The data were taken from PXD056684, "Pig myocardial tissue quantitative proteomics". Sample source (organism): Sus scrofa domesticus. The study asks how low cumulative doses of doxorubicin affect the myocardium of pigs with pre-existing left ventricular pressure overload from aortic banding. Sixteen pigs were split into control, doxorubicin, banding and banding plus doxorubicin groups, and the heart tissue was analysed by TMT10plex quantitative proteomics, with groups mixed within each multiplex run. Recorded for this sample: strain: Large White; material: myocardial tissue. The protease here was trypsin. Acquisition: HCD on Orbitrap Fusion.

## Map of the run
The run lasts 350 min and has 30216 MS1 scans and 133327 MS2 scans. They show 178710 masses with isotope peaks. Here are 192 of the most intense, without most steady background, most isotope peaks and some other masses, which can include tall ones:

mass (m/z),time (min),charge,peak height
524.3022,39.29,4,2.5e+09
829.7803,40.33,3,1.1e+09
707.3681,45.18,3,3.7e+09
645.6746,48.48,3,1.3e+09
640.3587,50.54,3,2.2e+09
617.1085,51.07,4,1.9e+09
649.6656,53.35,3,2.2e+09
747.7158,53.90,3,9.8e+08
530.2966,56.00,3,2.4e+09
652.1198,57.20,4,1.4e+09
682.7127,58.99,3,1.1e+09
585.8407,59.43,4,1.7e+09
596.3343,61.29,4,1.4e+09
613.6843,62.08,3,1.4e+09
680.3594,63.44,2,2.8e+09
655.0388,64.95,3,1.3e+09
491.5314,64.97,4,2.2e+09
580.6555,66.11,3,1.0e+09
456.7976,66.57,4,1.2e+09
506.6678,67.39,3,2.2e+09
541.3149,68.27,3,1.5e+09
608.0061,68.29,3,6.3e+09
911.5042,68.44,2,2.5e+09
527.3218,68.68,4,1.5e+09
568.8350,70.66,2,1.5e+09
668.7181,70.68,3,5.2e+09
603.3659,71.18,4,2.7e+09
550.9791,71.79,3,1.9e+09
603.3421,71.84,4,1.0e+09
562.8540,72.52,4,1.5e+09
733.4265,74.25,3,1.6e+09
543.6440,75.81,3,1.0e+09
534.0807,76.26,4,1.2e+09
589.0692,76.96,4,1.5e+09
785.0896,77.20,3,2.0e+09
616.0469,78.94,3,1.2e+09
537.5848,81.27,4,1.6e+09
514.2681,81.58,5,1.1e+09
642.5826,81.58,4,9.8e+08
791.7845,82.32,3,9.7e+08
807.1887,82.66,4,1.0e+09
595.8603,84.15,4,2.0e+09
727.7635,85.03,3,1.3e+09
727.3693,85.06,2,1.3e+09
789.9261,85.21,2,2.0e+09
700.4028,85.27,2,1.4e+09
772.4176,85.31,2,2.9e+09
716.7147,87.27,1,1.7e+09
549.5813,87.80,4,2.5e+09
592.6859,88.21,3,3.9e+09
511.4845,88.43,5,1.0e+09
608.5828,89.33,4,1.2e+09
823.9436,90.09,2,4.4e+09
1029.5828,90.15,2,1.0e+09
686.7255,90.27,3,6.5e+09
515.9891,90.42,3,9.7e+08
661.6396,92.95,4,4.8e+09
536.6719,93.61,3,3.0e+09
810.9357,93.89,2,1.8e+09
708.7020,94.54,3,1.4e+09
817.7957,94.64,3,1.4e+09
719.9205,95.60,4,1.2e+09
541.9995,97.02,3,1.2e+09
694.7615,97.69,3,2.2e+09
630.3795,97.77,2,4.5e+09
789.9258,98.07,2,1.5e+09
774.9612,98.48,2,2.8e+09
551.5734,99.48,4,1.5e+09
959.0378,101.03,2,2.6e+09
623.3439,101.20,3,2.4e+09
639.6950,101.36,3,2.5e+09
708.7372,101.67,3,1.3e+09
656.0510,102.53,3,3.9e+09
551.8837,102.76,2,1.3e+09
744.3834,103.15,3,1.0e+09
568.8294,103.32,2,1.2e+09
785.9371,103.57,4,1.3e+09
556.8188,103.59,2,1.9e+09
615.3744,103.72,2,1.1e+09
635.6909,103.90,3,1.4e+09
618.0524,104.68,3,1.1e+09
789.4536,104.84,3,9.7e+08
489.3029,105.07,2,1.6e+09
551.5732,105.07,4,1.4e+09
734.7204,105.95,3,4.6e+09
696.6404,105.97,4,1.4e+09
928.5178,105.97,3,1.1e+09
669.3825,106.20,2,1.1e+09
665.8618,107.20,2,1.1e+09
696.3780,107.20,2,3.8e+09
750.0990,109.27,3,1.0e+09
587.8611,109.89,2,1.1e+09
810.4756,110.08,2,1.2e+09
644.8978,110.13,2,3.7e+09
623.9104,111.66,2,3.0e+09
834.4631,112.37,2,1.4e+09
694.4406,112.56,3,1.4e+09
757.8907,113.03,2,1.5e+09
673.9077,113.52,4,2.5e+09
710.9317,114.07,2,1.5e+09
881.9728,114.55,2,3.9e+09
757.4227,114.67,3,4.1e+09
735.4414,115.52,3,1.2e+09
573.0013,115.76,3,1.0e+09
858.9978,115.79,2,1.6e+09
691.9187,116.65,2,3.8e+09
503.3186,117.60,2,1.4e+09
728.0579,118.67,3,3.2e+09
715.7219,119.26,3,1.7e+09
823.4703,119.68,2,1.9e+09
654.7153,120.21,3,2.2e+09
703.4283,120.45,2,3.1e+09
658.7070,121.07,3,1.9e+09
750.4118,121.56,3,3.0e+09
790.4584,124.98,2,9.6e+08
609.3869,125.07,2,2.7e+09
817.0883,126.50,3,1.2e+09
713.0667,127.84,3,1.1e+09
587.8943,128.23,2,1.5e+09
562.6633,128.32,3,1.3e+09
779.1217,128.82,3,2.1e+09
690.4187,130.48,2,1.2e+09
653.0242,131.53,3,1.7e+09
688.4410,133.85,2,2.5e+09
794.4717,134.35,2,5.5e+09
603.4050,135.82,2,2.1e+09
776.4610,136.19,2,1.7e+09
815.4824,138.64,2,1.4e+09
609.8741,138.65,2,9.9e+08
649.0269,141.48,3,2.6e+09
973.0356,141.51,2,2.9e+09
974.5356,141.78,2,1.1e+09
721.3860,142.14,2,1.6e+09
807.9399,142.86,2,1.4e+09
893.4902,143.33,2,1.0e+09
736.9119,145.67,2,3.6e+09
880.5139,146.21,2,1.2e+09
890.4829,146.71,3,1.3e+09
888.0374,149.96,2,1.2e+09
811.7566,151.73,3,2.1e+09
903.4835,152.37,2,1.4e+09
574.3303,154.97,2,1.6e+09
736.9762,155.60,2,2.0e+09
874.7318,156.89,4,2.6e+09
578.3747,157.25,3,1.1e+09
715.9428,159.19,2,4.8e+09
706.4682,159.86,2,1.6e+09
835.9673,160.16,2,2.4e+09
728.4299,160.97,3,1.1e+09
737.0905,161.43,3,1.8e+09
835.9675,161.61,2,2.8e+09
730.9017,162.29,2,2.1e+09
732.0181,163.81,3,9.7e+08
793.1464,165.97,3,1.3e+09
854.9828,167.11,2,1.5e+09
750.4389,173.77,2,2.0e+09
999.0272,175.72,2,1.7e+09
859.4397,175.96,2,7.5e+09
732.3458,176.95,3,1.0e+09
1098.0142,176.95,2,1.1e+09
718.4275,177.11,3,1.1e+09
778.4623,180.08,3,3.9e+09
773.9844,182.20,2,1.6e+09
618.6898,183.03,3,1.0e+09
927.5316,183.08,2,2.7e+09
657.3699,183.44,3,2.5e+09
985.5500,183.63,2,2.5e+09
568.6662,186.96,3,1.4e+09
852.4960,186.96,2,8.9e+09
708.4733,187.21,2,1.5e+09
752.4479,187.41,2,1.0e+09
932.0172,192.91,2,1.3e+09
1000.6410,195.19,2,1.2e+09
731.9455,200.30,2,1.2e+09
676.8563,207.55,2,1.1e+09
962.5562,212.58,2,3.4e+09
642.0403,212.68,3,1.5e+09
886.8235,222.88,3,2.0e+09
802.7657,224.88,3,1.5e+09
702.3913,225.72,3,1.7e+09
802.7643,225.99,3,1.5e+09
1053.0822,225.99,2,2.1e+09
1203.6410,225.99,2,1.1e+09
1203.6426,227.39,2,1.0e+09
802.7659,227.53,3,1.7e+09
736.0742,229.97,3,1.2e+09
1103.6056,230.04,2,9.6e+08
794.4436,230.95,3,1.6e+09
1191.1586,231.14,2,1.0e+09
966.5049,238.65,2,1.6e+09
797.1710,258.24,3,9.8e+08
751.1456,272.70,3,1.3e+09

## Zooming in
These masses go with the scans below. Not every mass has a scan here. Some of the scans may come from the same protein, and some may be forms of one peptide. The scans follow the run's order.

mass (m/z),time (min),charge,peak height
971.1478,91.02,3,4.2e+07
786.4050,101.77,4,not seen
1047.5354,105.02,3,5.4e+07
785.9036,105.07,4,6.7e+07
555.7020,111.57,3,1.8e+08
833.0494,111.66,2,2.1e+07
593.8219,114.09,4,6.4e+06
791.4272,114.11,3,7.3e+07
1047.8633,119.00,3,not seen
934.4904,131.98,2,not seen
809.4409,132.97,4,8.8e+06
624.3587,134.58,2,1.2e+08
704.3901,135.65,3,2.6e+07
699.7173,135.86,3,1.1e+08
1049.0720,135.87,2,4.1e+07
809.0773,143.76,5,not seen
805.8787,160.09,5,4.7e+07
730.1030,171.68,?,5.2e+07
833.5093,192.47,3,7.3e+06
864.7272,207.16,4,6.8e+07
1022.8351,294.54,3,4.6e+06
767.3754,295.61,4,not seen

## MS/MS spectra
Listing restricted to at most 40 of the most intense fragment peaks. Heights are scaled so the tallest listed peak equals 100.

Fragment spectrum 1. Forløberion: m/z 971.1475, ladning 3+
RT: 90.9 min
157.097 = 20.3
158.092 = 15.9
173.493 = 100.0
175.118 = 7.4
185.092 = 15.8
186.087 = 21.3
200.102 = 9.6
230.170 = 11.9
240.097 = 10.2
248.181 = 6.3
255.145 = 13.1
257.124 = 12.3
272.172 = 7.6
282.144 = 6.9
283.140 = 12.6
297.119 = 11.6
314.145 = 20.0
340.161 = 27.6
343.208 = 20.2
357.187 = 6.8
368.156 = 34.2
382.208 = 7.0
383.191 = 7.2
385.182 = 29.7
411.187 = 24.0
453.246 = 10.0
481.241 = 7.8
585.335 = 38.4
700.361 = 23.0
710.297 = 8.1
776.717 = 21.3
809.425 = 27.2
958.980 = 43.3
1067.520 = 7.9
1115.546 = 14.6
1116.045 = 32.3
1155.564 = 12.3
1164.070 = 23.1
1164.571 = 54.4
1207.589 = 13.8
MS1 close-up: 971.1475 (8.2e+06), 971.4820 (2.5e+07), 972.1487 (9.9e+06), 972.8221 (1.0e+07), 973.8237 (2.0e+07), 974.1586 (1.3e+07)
Assigned peaks:
157.10  int. SP-CO
158.09  a2
175.12  y1
185.09  int. SP
186.09  b2
200.10  int. AAG
230.17  whole tag
240.10  b3-NH3
255.15  y2-NH3
257.12  b3
272.17  y2
282.14  int. SPP
297.12  b4-NH3
314.15  b4
343.21  y3
357.19  a5
368.16  b5-NH3
385.18  b5
411.19  int. PPSE
481.24  b6-NH3
585.34  y5
700.36  y6
809.43  y12 2+
958.98  y15 2+
1115.55  y18 2+
1116.05  y18 2+ 13C
1207.59  y20 2+
What it could be:
* NAAGAISPPSEPSDAITC[+57.0215]K[+229.1629]DDIEAPR (very high, 99%)

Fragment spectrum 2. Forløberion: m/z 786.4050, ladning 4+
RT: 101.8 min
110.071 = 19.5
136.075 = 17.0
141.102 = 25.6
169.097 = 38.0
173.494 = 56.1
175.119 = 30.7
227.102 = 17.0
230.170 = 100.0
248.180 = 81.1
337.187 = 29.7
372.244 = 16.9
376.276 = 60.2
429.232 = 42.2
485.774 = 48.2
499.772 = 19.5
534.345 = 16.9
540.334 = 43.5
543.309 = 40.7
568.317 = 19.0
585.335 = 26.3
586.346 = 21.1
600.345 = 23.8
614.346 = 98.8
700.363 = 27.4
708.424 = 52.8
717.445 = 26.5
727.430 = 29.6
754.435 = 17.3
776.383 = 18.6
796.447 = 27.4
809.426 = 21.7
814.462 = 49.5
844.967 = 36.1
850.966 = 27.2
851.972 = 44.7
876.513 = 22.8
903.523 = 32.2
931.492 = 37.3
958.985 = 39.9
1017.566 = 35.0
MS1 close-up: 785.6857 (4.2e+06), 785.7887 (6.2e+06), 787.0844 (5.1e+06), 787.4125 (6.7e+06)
Assigned peaks:
175.12  y1
230.17  whole tag
543.31  b4
585.34  y5
586.35  a5
614.35  b5
700.36  y6
727.43  b6
776.38  y19 3+
796.45  b7-H2O
809.43  y12 2+
814.46  b7
958.99  y15 2+
What it could be:
* [+229.1629]-NAAGAISPPSEPSDAITC[+57.0215]K[+229.1629]DDIEAPR at M+2 (high, 90%)

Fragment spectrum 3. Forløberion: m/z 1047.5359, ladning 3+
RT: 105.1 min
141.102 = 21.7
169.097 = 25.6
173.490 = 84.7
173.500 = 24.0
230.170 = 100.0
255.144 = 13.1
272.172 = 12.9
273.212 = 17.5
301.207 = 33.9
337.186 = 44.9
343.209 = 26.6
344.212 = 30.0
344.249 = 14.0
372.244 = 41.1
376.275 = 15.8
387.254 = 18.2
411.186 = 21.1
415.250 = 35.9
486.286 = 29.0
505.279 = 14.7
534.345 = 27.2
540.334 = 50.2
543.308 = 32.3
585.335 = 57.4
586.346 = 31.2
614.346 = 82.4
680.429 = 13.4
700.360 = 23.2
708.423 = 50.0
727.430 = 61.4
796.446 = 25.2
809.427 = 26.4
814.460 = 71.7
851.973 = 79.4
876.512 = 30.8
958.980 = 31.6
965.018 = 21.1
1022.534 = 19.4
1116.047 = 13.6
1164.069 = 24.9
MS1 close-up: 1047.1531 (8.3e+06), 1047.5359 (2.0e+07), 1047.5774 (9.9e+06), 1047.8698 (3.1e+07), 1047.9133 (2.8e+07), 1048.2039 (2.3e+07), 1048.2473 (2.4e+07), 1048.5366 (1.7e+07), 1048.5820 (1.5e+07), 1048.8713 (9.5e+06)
Compared with scan 1, this peptide measures about 229.17 Da heavier. Recurring here: scan 1's y2, y3, y5, y6, y12 2+ and y15 2+. Shifted by that mass: that scan's b2 to 415.25, b3 to 486.29, b4 to 543.31, b5 to 614.35.
Assigned peaks:
141.10  int. AP-CO
169.10  int. AP
230.17  whole tag
255.14  y2-NH3
272.17  y2
343.21  y3
344.21  b1
387.25  a2
411.19  int. PPSE
415.25  b2
486.29  b3
543.31  b4
585.34  y5
586.35  a5
614.35  b5
700.36  y6
727.43  b6
796.45  b7-H2O
809.43  y12 2+
814.46  b7
958.98  y15 2+
1164.07  y19 2+
What it could be:
* [+229.1629]-NAAGAISPPSEPSDAITC[+57.0215]K[+229.1629]DDIEAPR (very high, 99%)
Probably co-isolated: [+229.1629]-AAPAPAPAPAPAPEPPK[+229.1629]EPEFDASK[+229.1629] [z=3] - b2 372.24, y1 376.28, y3 534.35, b4 540.33, b6 708.42, b8 876.51, y7 1022.53

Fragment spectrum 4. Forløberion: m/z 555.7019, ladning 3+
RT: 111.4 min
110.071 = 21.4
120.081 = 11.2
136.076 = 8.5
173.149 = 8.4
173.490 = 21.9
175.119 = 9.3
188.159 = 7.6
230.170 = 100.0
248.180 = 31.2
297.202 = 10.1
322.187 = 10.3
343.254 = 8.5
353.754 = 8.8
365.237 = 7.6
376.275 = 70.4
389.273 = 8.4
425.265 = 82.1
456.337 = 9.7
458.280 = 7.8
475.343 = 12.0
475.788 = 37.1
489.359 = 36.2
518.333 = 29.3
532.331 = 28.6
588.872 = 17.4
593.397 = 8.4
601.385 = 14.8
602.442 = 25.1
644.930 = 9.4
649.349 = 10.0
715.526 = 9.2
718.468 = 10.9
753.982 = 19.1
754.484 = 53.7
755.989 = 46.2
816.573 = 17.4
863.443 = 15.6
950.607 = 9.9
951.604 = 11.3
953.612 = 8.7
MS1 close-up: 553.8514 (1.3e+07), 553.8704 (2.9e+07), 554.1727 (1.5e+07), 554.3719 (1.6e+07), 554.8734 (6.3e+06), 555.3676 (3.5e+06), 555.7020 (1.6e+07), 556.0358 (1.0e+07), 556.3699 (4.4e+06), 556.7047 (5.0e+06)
Assigned peaks:
120.08  imm. F
230.17  whole tag
376.28  y1
425.27  b3 2+
475.79  b4 2+
489.36  y2
532.33  b5 2+
588.87  b6 2+
602.44  y3
644.93  y7 2+
715.53  y4
816.57  y5
What it could be:
* [+229.1629]-FK[+229.1629]DTIILK[+229.1629] (very high, 99%)

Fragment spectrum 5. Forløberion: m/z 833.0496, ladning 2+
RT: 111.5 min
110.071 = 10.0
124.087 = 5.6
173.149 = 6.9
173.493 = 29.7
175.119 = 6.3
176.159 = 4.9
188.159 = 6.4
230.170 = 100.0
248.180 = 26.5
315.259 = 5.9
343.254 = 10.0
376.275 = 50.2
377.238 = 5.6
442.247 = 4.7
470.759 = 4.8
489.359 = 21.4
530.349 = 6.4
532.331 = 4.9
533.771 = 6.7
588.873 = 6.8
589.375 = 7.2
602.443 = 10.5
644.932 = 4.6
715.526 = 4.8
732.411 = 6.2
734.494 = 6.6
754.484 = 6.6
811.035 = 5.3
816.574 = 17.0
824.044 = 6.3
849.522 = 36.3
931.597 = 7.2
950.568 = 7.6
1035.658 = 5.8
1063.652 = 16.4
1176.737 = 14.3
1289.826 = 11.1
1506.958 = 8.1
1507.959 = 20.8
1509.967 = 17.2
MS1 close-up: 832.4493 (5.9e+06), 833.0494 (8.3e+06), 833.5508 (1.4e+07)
Same neutral mass as scan 4, in a different charge state and at about the same time. Shared peaks include that scan's b5 2+, b6 2+, y1, y2, y3, y4, y5 and y7 2+.
Assigned peaks:
230.17  whole tag
376.28  y1
377.24  b1
489.36  y2
532.33  b5 2+
588.87  b6 2+
589.38  b6 2+ 13C
602.44  y3
644.93  y7 2+
715.53  y4
734.49  b2
816.57  y5
824.04  parent-H2O 2+
849.52  b3
931.60  y6
950.57  b4
1035.66  a5
1063.65  b5
1176.74  b6
1289.83  b7
What it could be:
* [+229.1629]-FK[+229.1629]DTIILK[+229.1629] (very high, 99%)

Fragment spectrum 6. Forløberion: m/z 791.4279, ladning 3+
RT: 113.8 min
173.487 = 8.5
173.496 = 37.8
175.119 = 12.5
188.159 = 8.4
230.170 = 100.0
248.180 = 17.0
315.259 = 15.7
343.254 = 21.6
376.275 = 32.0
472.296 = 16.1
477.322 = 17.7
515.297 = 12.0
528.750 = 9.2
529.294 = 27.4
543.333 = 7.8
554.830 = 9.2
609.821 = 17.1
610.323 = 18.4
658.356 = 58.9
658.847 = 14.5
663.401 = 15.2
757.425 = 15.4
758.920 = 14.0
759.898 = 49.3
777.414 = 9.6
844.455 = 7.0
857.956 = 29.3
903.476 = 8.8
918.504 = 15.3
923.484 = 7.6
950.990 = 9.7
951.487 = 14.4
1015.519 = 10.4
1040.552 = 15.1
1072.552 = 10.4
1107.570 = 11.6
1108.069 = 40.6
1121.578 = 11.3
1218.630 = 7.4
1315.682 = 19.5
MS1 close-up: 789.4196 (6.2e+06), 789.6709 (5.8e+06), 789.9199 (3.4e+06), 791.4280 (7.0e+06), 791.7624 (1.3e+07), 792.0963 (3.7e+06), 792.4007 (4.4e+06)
Assigned peaks:
230.17  whole tag
315.26  a1
343.25  b1
376.28  y1
472.30  b2
477.32  y2
529.29  b8 2+
543.33  b3
609.82  y8 2+
610.32  y8 2+ 13C
658.36  b4
663.40  y3
757.43  b5
844.46  b6
857.96  y13 2+
923.48  y5
950.99  y15 2+
951.49  y15 2+ 13C
1015.52  y16 2+
1040.55  b8-NH3
1121.58  y7
1218.63  y8
1315.68  y9
What it could be:
* [+229.1629]-LEADVSGRPPPTMEWTK[+229.1629] (very high, 99%)

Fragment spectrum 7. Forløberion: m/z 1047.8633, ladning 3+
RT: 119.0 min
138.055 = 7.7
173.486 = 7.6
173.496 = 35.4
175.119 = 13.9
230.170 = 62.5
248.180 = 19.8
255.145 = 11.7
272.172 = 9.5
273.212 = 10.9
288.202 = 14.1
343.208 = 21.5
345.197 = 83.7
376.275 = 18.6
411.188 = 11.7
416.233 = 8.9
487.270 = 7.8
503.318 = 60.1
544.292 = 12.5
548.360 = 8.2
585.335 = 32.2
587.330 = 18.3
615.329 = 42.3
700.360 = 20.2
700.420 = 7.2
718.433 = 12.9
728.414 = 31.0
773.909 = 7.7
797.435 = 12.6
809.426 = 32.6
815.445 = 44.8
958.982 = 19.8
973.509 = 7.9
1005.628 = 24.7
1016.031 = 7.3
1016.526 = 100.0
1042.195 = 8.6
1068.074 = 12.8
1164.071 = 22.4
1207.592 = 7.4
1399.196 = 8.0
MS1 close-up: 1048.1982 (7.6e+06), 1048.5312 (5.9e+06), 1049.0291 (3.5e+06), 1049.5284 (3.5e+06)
Against scan 3, this peptide measures about 0.98 Da heavier. The peaks in common include that scan's y2, y3, y5, y6, y12 2+, y15 2+ and y19 2+. Moved by the same mass: that scan's b1 to 345.20, b2 to 416.23, b3 to 487.27, b4 to 544.29, b5 to 615.33.
Assigned peaks:
175.12  y1
230.17  whole tag
255.15  y2-NH3
272.17  y2
343.21  y3
345.20  b1
411.19  int. PPSE
416.23  b2
487.27  b3
544.29  b4
585.34  y5
587.33  a5
615.33  b5
700.36  y6
700.42  a6
728.41  b6
773.91  y11 2+
797.44  b7-H2O
809.43  y12 2+
815.45  b7
958.98  y15 2+
1042.20  parent-NH3 3+
1164.07  y19 2+
1207.59  y20 2+
1399.20  y25 2+
What it could be:
* [+229.1629]-N[+0.9840]AAGAISPPSEPSDAITC[+57.0215]K[+229.1629]DDIEAPR (very high, 99%)

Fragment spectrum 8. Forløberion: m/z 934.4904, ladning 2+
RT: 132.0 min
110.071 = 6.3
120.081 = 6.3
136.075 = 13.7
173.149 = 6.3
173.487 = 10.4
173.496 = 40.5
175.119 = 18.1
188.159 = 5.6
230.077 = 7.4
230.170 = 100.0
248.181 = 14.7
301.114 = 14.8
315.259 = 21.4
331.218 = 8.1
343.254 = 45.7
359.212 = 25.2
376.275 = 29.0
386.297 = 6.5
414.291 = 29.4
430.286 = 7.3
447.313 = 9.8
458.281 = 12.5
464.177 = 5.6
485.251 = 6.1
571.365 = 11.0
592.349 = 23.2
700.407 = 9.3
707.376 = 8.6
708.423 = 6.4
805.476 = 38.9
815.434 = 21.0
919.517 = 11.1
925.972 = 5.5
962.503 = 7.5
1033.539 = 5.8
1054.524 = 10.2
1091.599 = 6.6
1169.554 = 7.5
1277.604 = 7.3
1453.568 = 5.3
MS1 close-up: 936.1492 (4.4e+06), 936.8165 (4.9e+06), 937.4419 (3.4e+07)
Assigned peaks:
120.08  imm. F
136.08  imm. Y
230.08  b3
230.17  whole tag
301.11  b4
376.28  y1
430.29  y2-NH3
447.31  y2
464.18  b5
708.42  y5
805.48  y6
919.52  y7
925.97  parent-NH3 2+
1091.60  y9
What it could be:
* DGGAYVLTATNPGGFAK[+229.1629] (very high, 99%)

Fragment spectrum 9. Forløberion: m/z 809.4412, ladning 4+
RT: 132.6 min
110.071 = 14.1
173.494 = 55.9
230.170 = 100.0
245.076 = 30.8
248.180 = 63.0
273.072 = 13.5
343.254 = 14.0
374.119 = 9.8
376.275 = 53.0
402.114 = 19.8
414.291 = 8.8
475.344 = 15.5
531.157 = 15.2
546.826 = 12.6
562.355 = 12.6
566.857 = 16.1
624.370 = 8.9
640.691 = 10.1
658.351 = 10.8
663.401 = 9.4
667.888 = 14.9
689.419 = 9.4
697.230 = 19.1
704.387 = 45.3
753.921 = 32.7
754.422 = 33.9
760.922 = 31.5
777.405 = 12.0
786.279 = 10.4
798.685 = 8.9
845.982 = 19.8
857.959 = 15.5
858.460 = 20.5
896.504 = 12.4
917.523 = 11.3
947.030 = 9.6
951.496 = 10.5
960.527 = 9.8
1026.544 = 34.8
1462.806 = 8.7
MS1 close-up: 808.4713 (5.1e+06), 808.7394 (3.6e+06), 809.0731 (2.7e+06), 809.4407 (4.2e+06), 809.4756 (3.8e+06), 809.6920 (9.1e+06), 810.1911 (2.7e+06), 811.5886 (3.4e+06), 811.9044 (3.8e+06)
Compared with scan 6, this peptide measures about 862.47 Da heavier. The peaks in common include scan 6's y1, y3 and y13 2+. Moved by the same mass, divided by the ion's charge: scan 6's b8 2+ to 960.53 (b14 2+ here).
Assigned peaks:
230.17  whole tag
376.28  y1
546.83  b6 2+
640.69  b14 3+
658.35  y9 2+
663.40  y3
667.89  b8 2+
760.92  b10 2+
857.96  y13 2+
858.46  y13 2+ 13C
960.53  b14 2+
What it could be:
* [+229.1629]-AGETFK[+229.1629]LEADVSGRPPPTMEWTK[+229.1629] (high, 90%)

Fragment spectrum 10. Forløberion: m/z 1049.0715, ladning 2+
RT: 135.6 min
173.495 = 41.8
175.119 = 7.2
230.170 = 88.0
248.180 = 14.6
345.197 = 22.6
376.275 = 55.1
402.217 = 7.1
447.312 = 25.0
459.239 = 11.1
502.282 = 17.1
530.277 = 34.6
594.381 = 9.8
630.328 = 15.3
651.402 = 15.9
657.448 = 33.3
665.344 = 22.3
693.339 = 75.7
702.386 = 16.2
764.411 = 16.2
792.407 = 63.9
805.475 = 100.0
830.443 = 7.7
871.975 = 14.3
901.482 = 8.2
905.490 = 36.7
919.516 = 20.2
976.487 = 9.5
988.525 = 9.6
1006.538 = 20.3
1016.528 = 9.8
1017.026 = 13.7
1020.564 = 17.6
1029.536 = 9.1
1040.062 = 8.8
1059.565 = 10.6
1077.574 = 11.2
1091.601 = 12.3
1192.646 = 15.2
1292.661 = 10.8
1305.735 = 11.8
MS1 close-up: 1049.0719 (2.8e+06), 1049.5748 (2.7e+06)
Against scan 8, the neutral mass is about 229.16 Da heavier. Shared peaks include scan 8's y1, y2, y6, y7 and y9. Moved by the same mass: that scan's b3 to 459.24, b4 to 530.28, b5 to 693.34.
Assigned peaks:
230.17  whole tag
345.20  b1
376.28  y1
402.22  b2
447.31  y2
459.24  b3
502.28  a4
530.28  b4
594.38  y3
651.40  y4
665.34  a5
693.34  b5
764.41  a6
792.41  b6
805.48  y6
905.49  b7
919.52  y7
988.53  b8-H2O
1006.54  b8
1020.56  y8
1040.06  parent-H2O 2+
1059.57  b9-H2O
1077.57  b9
1091.60  y9
1192.65  y10
1292.66  b11
1305.74  y11
What it could be:
* [+229.1629]-DGGAYVLTATNPGGFAK[+229.1629] (very high, 99%)

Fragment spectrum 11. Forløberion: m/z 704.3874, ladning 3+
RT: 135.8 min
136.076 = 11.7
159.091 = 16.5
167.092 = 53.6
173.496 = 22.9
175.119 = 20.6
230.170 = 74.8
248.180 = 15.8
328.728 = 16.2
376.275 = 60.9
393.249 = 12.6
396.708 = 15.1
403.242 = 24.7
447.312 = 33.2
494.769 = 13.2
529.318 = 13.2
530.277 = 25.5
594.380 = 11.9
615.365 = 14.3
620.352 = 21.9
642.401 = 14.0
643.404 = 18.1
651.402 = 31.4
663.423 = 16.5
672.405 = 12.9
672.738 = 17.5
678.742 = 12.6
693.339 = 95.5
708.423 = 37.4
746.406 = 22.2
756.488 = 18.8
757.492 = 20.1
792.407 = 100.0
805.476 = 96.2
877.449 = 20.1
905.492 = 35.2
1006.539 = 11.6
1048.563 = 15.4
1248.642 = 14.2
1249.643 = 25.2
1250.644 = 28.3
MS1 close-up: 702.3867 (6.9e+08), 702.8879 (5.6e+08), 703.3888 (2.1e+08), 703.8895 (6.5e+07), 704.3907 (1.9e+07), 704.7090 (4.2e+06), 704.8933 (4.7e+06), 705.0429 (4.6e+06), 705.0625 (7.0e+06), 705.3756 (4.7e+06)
Assigned peaks: none made
What it could be: unidentified

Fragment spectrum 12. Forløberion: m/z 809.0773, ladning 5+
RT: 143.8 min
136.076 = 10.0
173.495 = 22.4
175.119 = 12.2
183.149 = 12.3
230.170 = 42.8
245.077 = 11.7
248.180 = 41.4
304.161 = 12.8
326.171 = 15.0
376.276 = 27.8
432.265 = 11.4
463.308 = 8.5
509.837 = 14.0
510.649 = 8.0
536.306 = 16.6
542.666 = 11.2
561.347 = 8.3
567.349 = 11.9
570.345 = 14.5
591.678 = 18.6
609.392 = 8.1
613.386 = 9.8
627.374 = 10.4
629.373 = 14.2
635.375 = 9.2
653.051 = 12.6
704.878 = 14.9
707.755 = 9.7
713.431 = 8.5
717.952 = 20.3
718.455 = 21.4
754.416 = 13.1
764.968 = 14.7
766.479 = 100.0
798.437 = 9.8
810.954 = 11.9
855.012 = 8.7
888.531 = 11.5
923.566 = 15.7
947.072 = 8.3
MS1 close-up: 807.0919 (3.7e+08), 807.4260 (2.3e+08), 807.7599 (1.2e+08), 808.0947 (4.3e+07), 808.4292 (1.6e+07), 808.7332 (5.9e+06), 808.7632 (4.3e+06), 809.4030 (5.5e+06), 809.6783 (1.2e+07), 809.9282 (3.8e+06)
Assigned peaks:
175.12  y1
230.17  whole tag
326.17  int. LDP
542.67  b9 3+
591.68  b10 3+
609.39  int. PPGK[+229.1629]
629.37  b11 3+
653.05  b12 3+
713.43  y6
717.95  y11 2+
718.46  y11 2+ 13C
764.97  b8 2+
766.48  y12 2+
923.57  y8
What it could be:
* [+229.1629]-SK[+229.1629]PSK[+229.1629]PSEPM[+15.9949]LALDPIDPPGK[+229.1629]PIPLNITR (high, 90%)

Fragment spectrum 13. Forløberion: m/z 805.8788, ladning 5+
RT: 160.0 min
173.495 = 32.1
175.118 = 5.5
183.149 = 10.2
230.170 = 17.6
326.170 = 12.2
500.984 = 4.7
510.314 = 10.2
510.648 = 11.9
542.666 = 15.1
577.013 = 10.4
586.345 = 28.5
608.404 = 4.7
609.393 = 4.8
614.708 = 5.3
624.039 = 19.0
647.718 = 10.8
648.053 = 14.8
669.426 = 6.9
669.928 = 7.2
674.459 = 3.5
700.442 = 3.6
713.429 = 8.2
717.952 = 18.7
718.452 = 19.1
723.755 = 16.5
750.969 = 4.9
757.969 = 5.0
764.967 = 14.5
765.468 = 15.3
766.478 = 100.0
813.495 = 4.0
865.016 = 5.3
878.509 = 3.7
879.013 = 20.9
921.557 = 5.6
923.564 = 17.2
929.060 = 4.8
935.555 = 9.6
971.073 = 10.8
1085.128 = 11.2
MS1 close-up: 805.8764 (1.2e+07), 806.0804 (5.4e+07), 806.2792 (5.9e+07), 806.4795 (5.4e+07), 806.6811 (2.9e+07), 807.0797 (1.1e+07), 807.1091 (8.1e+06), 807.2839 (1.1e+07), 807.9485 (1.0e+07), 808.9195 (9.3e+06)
Relative to scan 12, the neutral mass is about 15.99 Da lighter. The peaks in common include that scan's b8 2+, b9 3+, y1, y6, y8, y11 2+ and y12 2+. Shifted by that mass, divided by the ion's charge: scan 12's b10 3+ to 586.35, b11 3+ to 624.04, b12 3+ to 647.72.
Assigned peaks:
175.12  y1
230.17  whole tag
326.17  int. LDP
510.31  b8 3+
510.65  b8 3+ 13C
542.67  b9 3+
586.35  b10 3+
608.40  b5 2+
609.39  int. PPGK[+229.1629]
624.04  b11 3+
647.72  b12 3+
648.05  b12 3+ 13C
669.43  y10 2+
669.93  y10 2+ 13C
674.46  b2
700.44  b7 2+
713.43  y6
717.95  y11 2+
718.45  y11 2+ 13C
723.76  b14 3+
757.97  y12-NH3 2+
764.97  b8 2+
765.47  b8 2+ 13C
766.48  y12 2+
813.50  b9 2+
879.01  b10 2+
923.56  y8
929.06  y15 2+
935.56  b11 2+
971.07  b12 2+
1085.13  b14 2+
What it could be:
* [+229.1629]-SK[+229.1629]PSK[+229.1629]PSEPMLALDPIDPPGK[+229.1629]PIPLNITR (very high, 99%)

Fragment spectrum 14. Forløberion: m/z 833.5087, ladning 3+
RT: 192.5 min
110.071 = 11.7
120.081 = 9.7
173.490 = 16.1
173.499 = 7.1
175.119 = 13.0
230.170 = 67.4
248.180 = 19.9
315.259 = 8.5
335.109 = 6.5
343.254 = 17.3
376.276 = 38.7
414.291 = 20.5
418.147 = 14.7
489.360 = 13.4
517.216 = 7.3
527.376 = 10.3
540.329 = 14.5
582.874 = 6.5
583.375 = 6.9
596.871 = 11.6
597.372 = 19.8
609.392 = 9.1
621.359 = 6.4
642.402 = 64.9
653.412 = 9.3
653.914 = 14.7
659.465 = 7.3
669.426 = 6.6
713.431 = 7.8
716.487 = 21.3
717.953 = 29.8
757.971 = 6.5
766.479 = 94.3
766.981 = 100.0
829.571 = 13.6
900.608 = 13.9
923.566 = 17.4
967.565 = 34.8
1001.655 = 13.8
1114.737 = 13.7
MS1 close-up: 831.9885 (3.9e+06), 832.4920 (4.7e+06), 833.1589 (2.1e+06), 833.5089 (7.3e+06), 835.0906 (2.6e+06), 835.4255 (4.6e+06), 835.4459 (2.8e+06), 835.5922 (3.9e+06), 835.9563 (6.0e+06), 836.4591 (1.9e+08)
Compared with scan 13, this peptide measures about 1526.85 Da lighter. Recurring here: scan 13's y1, y6, y8, y10 2+, y11 2+ and y12 2+.
Assigned peaks:
175.12  y1
230.17  whole tag
315.26  a1
343.25  b1
414.29  b2
527.38  b3
609.39  int. PPGK[+229.1629]
642.40  b4
669.43  y10 2+
713.43  y6
717.95  y11 2+
757.97  y12-NH3 2+
766.48  y12 2+
766.98  y12 2+ 13C
923.57  y8
967.57  b7
What it could be:
* [+229.1629]-LALDPIDPPGK[+229.1629]PIPLNITR (very high, 99%)

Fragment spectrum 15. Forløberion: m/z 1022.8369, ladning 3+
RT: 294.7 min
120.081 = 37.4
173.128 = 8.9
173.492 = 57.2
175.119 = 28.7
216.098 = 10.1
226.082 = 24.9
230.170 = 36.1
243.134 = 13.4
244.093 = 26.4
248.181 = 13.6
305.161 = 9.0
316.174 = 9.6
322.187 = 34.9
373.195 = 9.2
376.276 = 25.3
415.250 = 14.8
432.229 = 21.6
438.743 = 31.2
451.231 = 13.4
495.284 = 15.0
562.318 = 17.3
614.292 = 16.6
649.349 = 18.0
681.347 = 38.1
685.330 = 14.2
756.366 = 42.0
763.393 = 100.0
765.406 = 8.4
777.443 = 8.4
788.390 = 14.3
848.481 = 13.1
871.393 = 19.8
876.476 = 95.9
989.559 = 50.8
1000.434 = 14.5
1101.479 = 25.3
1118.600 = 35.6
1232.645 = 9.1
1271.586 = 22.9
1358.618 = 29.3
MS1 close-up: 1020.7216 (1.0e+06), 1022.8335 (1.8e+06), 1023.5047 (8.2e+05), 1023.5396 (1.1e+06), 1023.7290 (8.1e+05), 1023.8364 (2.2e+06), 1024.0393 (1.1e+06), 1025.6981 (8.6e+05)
Assigned peaks:
120.08  imm. F
175.12  y1
216.10  int. EN-CO
226.08  int. EN-H2O
230.17  whole tag
243.13  int. LE
244.09  int. EN
305.16  y2-NH3
322.19  y2
415.25  b2
451.23  y3
562.32  b3
614.29  y4
649.35  b4
685.33  y5
756.37  y6
763.39  b5
848.48  a6
871.39  y7
876.48  b6
989.56  b7
1000.43  y8
1101.48  y9
1118.60  b8
1232.65  b9
1271.59  y11
1358.62  y12
What it could be:
* [+229.1629]-ANFSNILENEFTVSGLTEDAAYEFR (very high, 99%)

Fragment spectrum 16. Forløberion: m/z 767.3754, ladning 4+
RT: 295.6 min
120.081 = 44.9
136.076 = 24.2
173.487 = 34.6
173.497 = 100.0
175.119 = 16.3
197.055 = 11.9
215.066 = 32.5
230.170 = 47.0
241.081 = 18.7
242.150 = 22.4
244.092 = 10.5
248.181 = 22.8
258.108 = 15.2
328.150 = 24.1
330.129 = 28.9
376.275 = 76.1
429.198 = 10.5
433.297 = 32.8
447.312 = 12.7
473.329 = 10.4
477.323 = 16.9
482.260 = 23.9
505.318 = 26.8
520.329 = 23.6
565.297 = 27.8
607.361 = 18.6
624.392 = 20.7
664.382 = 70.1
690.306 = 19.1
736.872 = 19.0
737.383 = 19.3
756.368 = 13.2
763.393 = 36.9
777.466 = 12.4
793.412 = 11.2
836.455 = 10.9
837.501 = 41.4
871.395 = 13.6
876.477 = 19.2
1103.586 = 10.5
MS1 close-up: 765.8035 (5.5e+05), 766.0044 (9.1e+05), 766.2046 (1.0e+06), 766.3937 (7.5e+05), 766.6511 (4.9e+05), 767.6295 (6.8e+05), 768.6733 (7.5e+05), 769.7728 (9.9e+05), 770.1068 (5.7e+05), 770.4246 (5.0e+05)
Same neutral mass as scan 15, at another charge. Shared peaks include scan 15's b5, b6, y1, y6 and y7.
Assigned peaks:
120.08  imm. F
136.08  imm. Y
175.12  y1
230.17  whole tag
756.37  y6
763.39  b5
871.40  y7
876.48  b6
What it could be:
* [+229.1629]-ANFSNILENEFTVSGLTEDAAYEFR (low, 60%)
* another sequence or form (low, 40%)

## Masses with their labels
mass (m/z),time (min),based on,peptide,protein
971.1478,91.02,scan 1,NAAGAISPPSEPSDAITC[+57.0215]K[+229.1629]DDIEAPR,Titin (A0A8D1CN76)
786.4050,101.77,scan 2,[+229.1629]-NAAGAISPPSEPSDAITC[+57.0215]K[+229.1629]DDIEAPR at M+2,Titin (A0A8D1CN76)
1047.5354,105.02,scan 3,[+229.1629]-NAAGAISPPSEPSDAITC[+57.0215]K[+229.1629]DDIEAPR,Titin (A0A8D1CN76)
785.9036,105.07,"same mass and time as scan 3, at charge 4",[+229.1629]-NAAGAISPPSEPSDAITC[+57.0215]K[+229.1629]DDIEAPR,Titin (A0A8D1CN76)
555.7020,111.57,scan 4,[+229.1629]-FK[+229.1629]DTIILK[+229.1629],Titin (A0A8D1CN76)
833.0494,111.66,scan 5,[+229.1629]-FK[+229.1629]DTIILK[+229.1629],Titin (A0A8D1CN76)
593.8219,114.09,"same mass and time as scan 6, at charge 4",[+229.1629]-LEADVSGRPPPTMEWTK[+229.1629],Titin (A0A8D1CN76)
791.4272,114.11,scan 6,[+229.1629]-LEADVSGRPPPTMEWTK[+229.1629],Titin (A0A8D1CN76)
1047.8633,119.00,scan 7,[+229.1629]-N[+0.9840]AAGAISPPSEPSDAITC[+57.0215]K[+229.1629]DDIEAPR,Titin (A0A8D1CN76)
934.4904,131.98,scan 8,DGGAYVLTATNPGGFAK[+229.1629],Titin (A0A8D1CN76)
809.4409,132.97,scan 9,[+229.1629]-AGETFK[+229.1629]LEADVSGRPPPTMEWTK[+229.1629],Titin (A0A8D1CN76)
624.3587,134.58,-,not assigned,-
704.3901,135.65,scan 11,not assigned,-
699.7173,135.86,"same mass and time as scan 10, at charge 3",[+229.1629]-DGGAYVLTATNPGGFAK[+229.1629],Titin (A0A8D1CN76)
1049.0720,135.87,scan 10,[+229.1629]-DGGAYVLTATNPGGFAK[+229.1629],Titin (A0A8D1CN76)
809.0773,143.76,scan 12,[+229.1629]-SK[+229.1629]PSK[+229.1629]PSEPM[+15.9949]LALDPIDPPGK[+229.1629]PIPLNITR,Titin (A0A8D1CN76)
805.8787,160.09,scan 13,[+229.1629]-SK[+229.1629]PSK[+229.1629]PSEPMLALDPIDPPGK[+229.1629]PIPLNITR,Titin (A0A8D1CN76)
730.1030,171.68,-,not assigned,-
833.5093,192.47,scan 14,[+229.1629]-LALDPIDPPGK[+229.1629]PIPLNITR,Titin (A0A8D1CN76)
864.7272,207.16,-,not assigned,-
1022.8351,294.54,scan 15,[+229.1629]-ANFSNILENEFTVSGLTEDAAYEFR,Titin (A0A8D1CN76)
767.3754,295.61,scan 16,[+229.1629]-ANFSNILENEFTVSGLTEDAAYEFR (uncertain),"Titin (A0A8D1CN76), if the peptide is right"

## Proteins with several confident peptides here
- Scans 1, 2, 3, 4, 5, 6, 7, 8, 9, 10, 12, 13, 14 and 15: 8 peptides of Titin (A0A8D1CN76). These scans cover residues 14939-14967, 15003-15027, 15032-15057, 15064-15094 and 15125-15141 of its 27023 residues. Scan 16 may belong here too.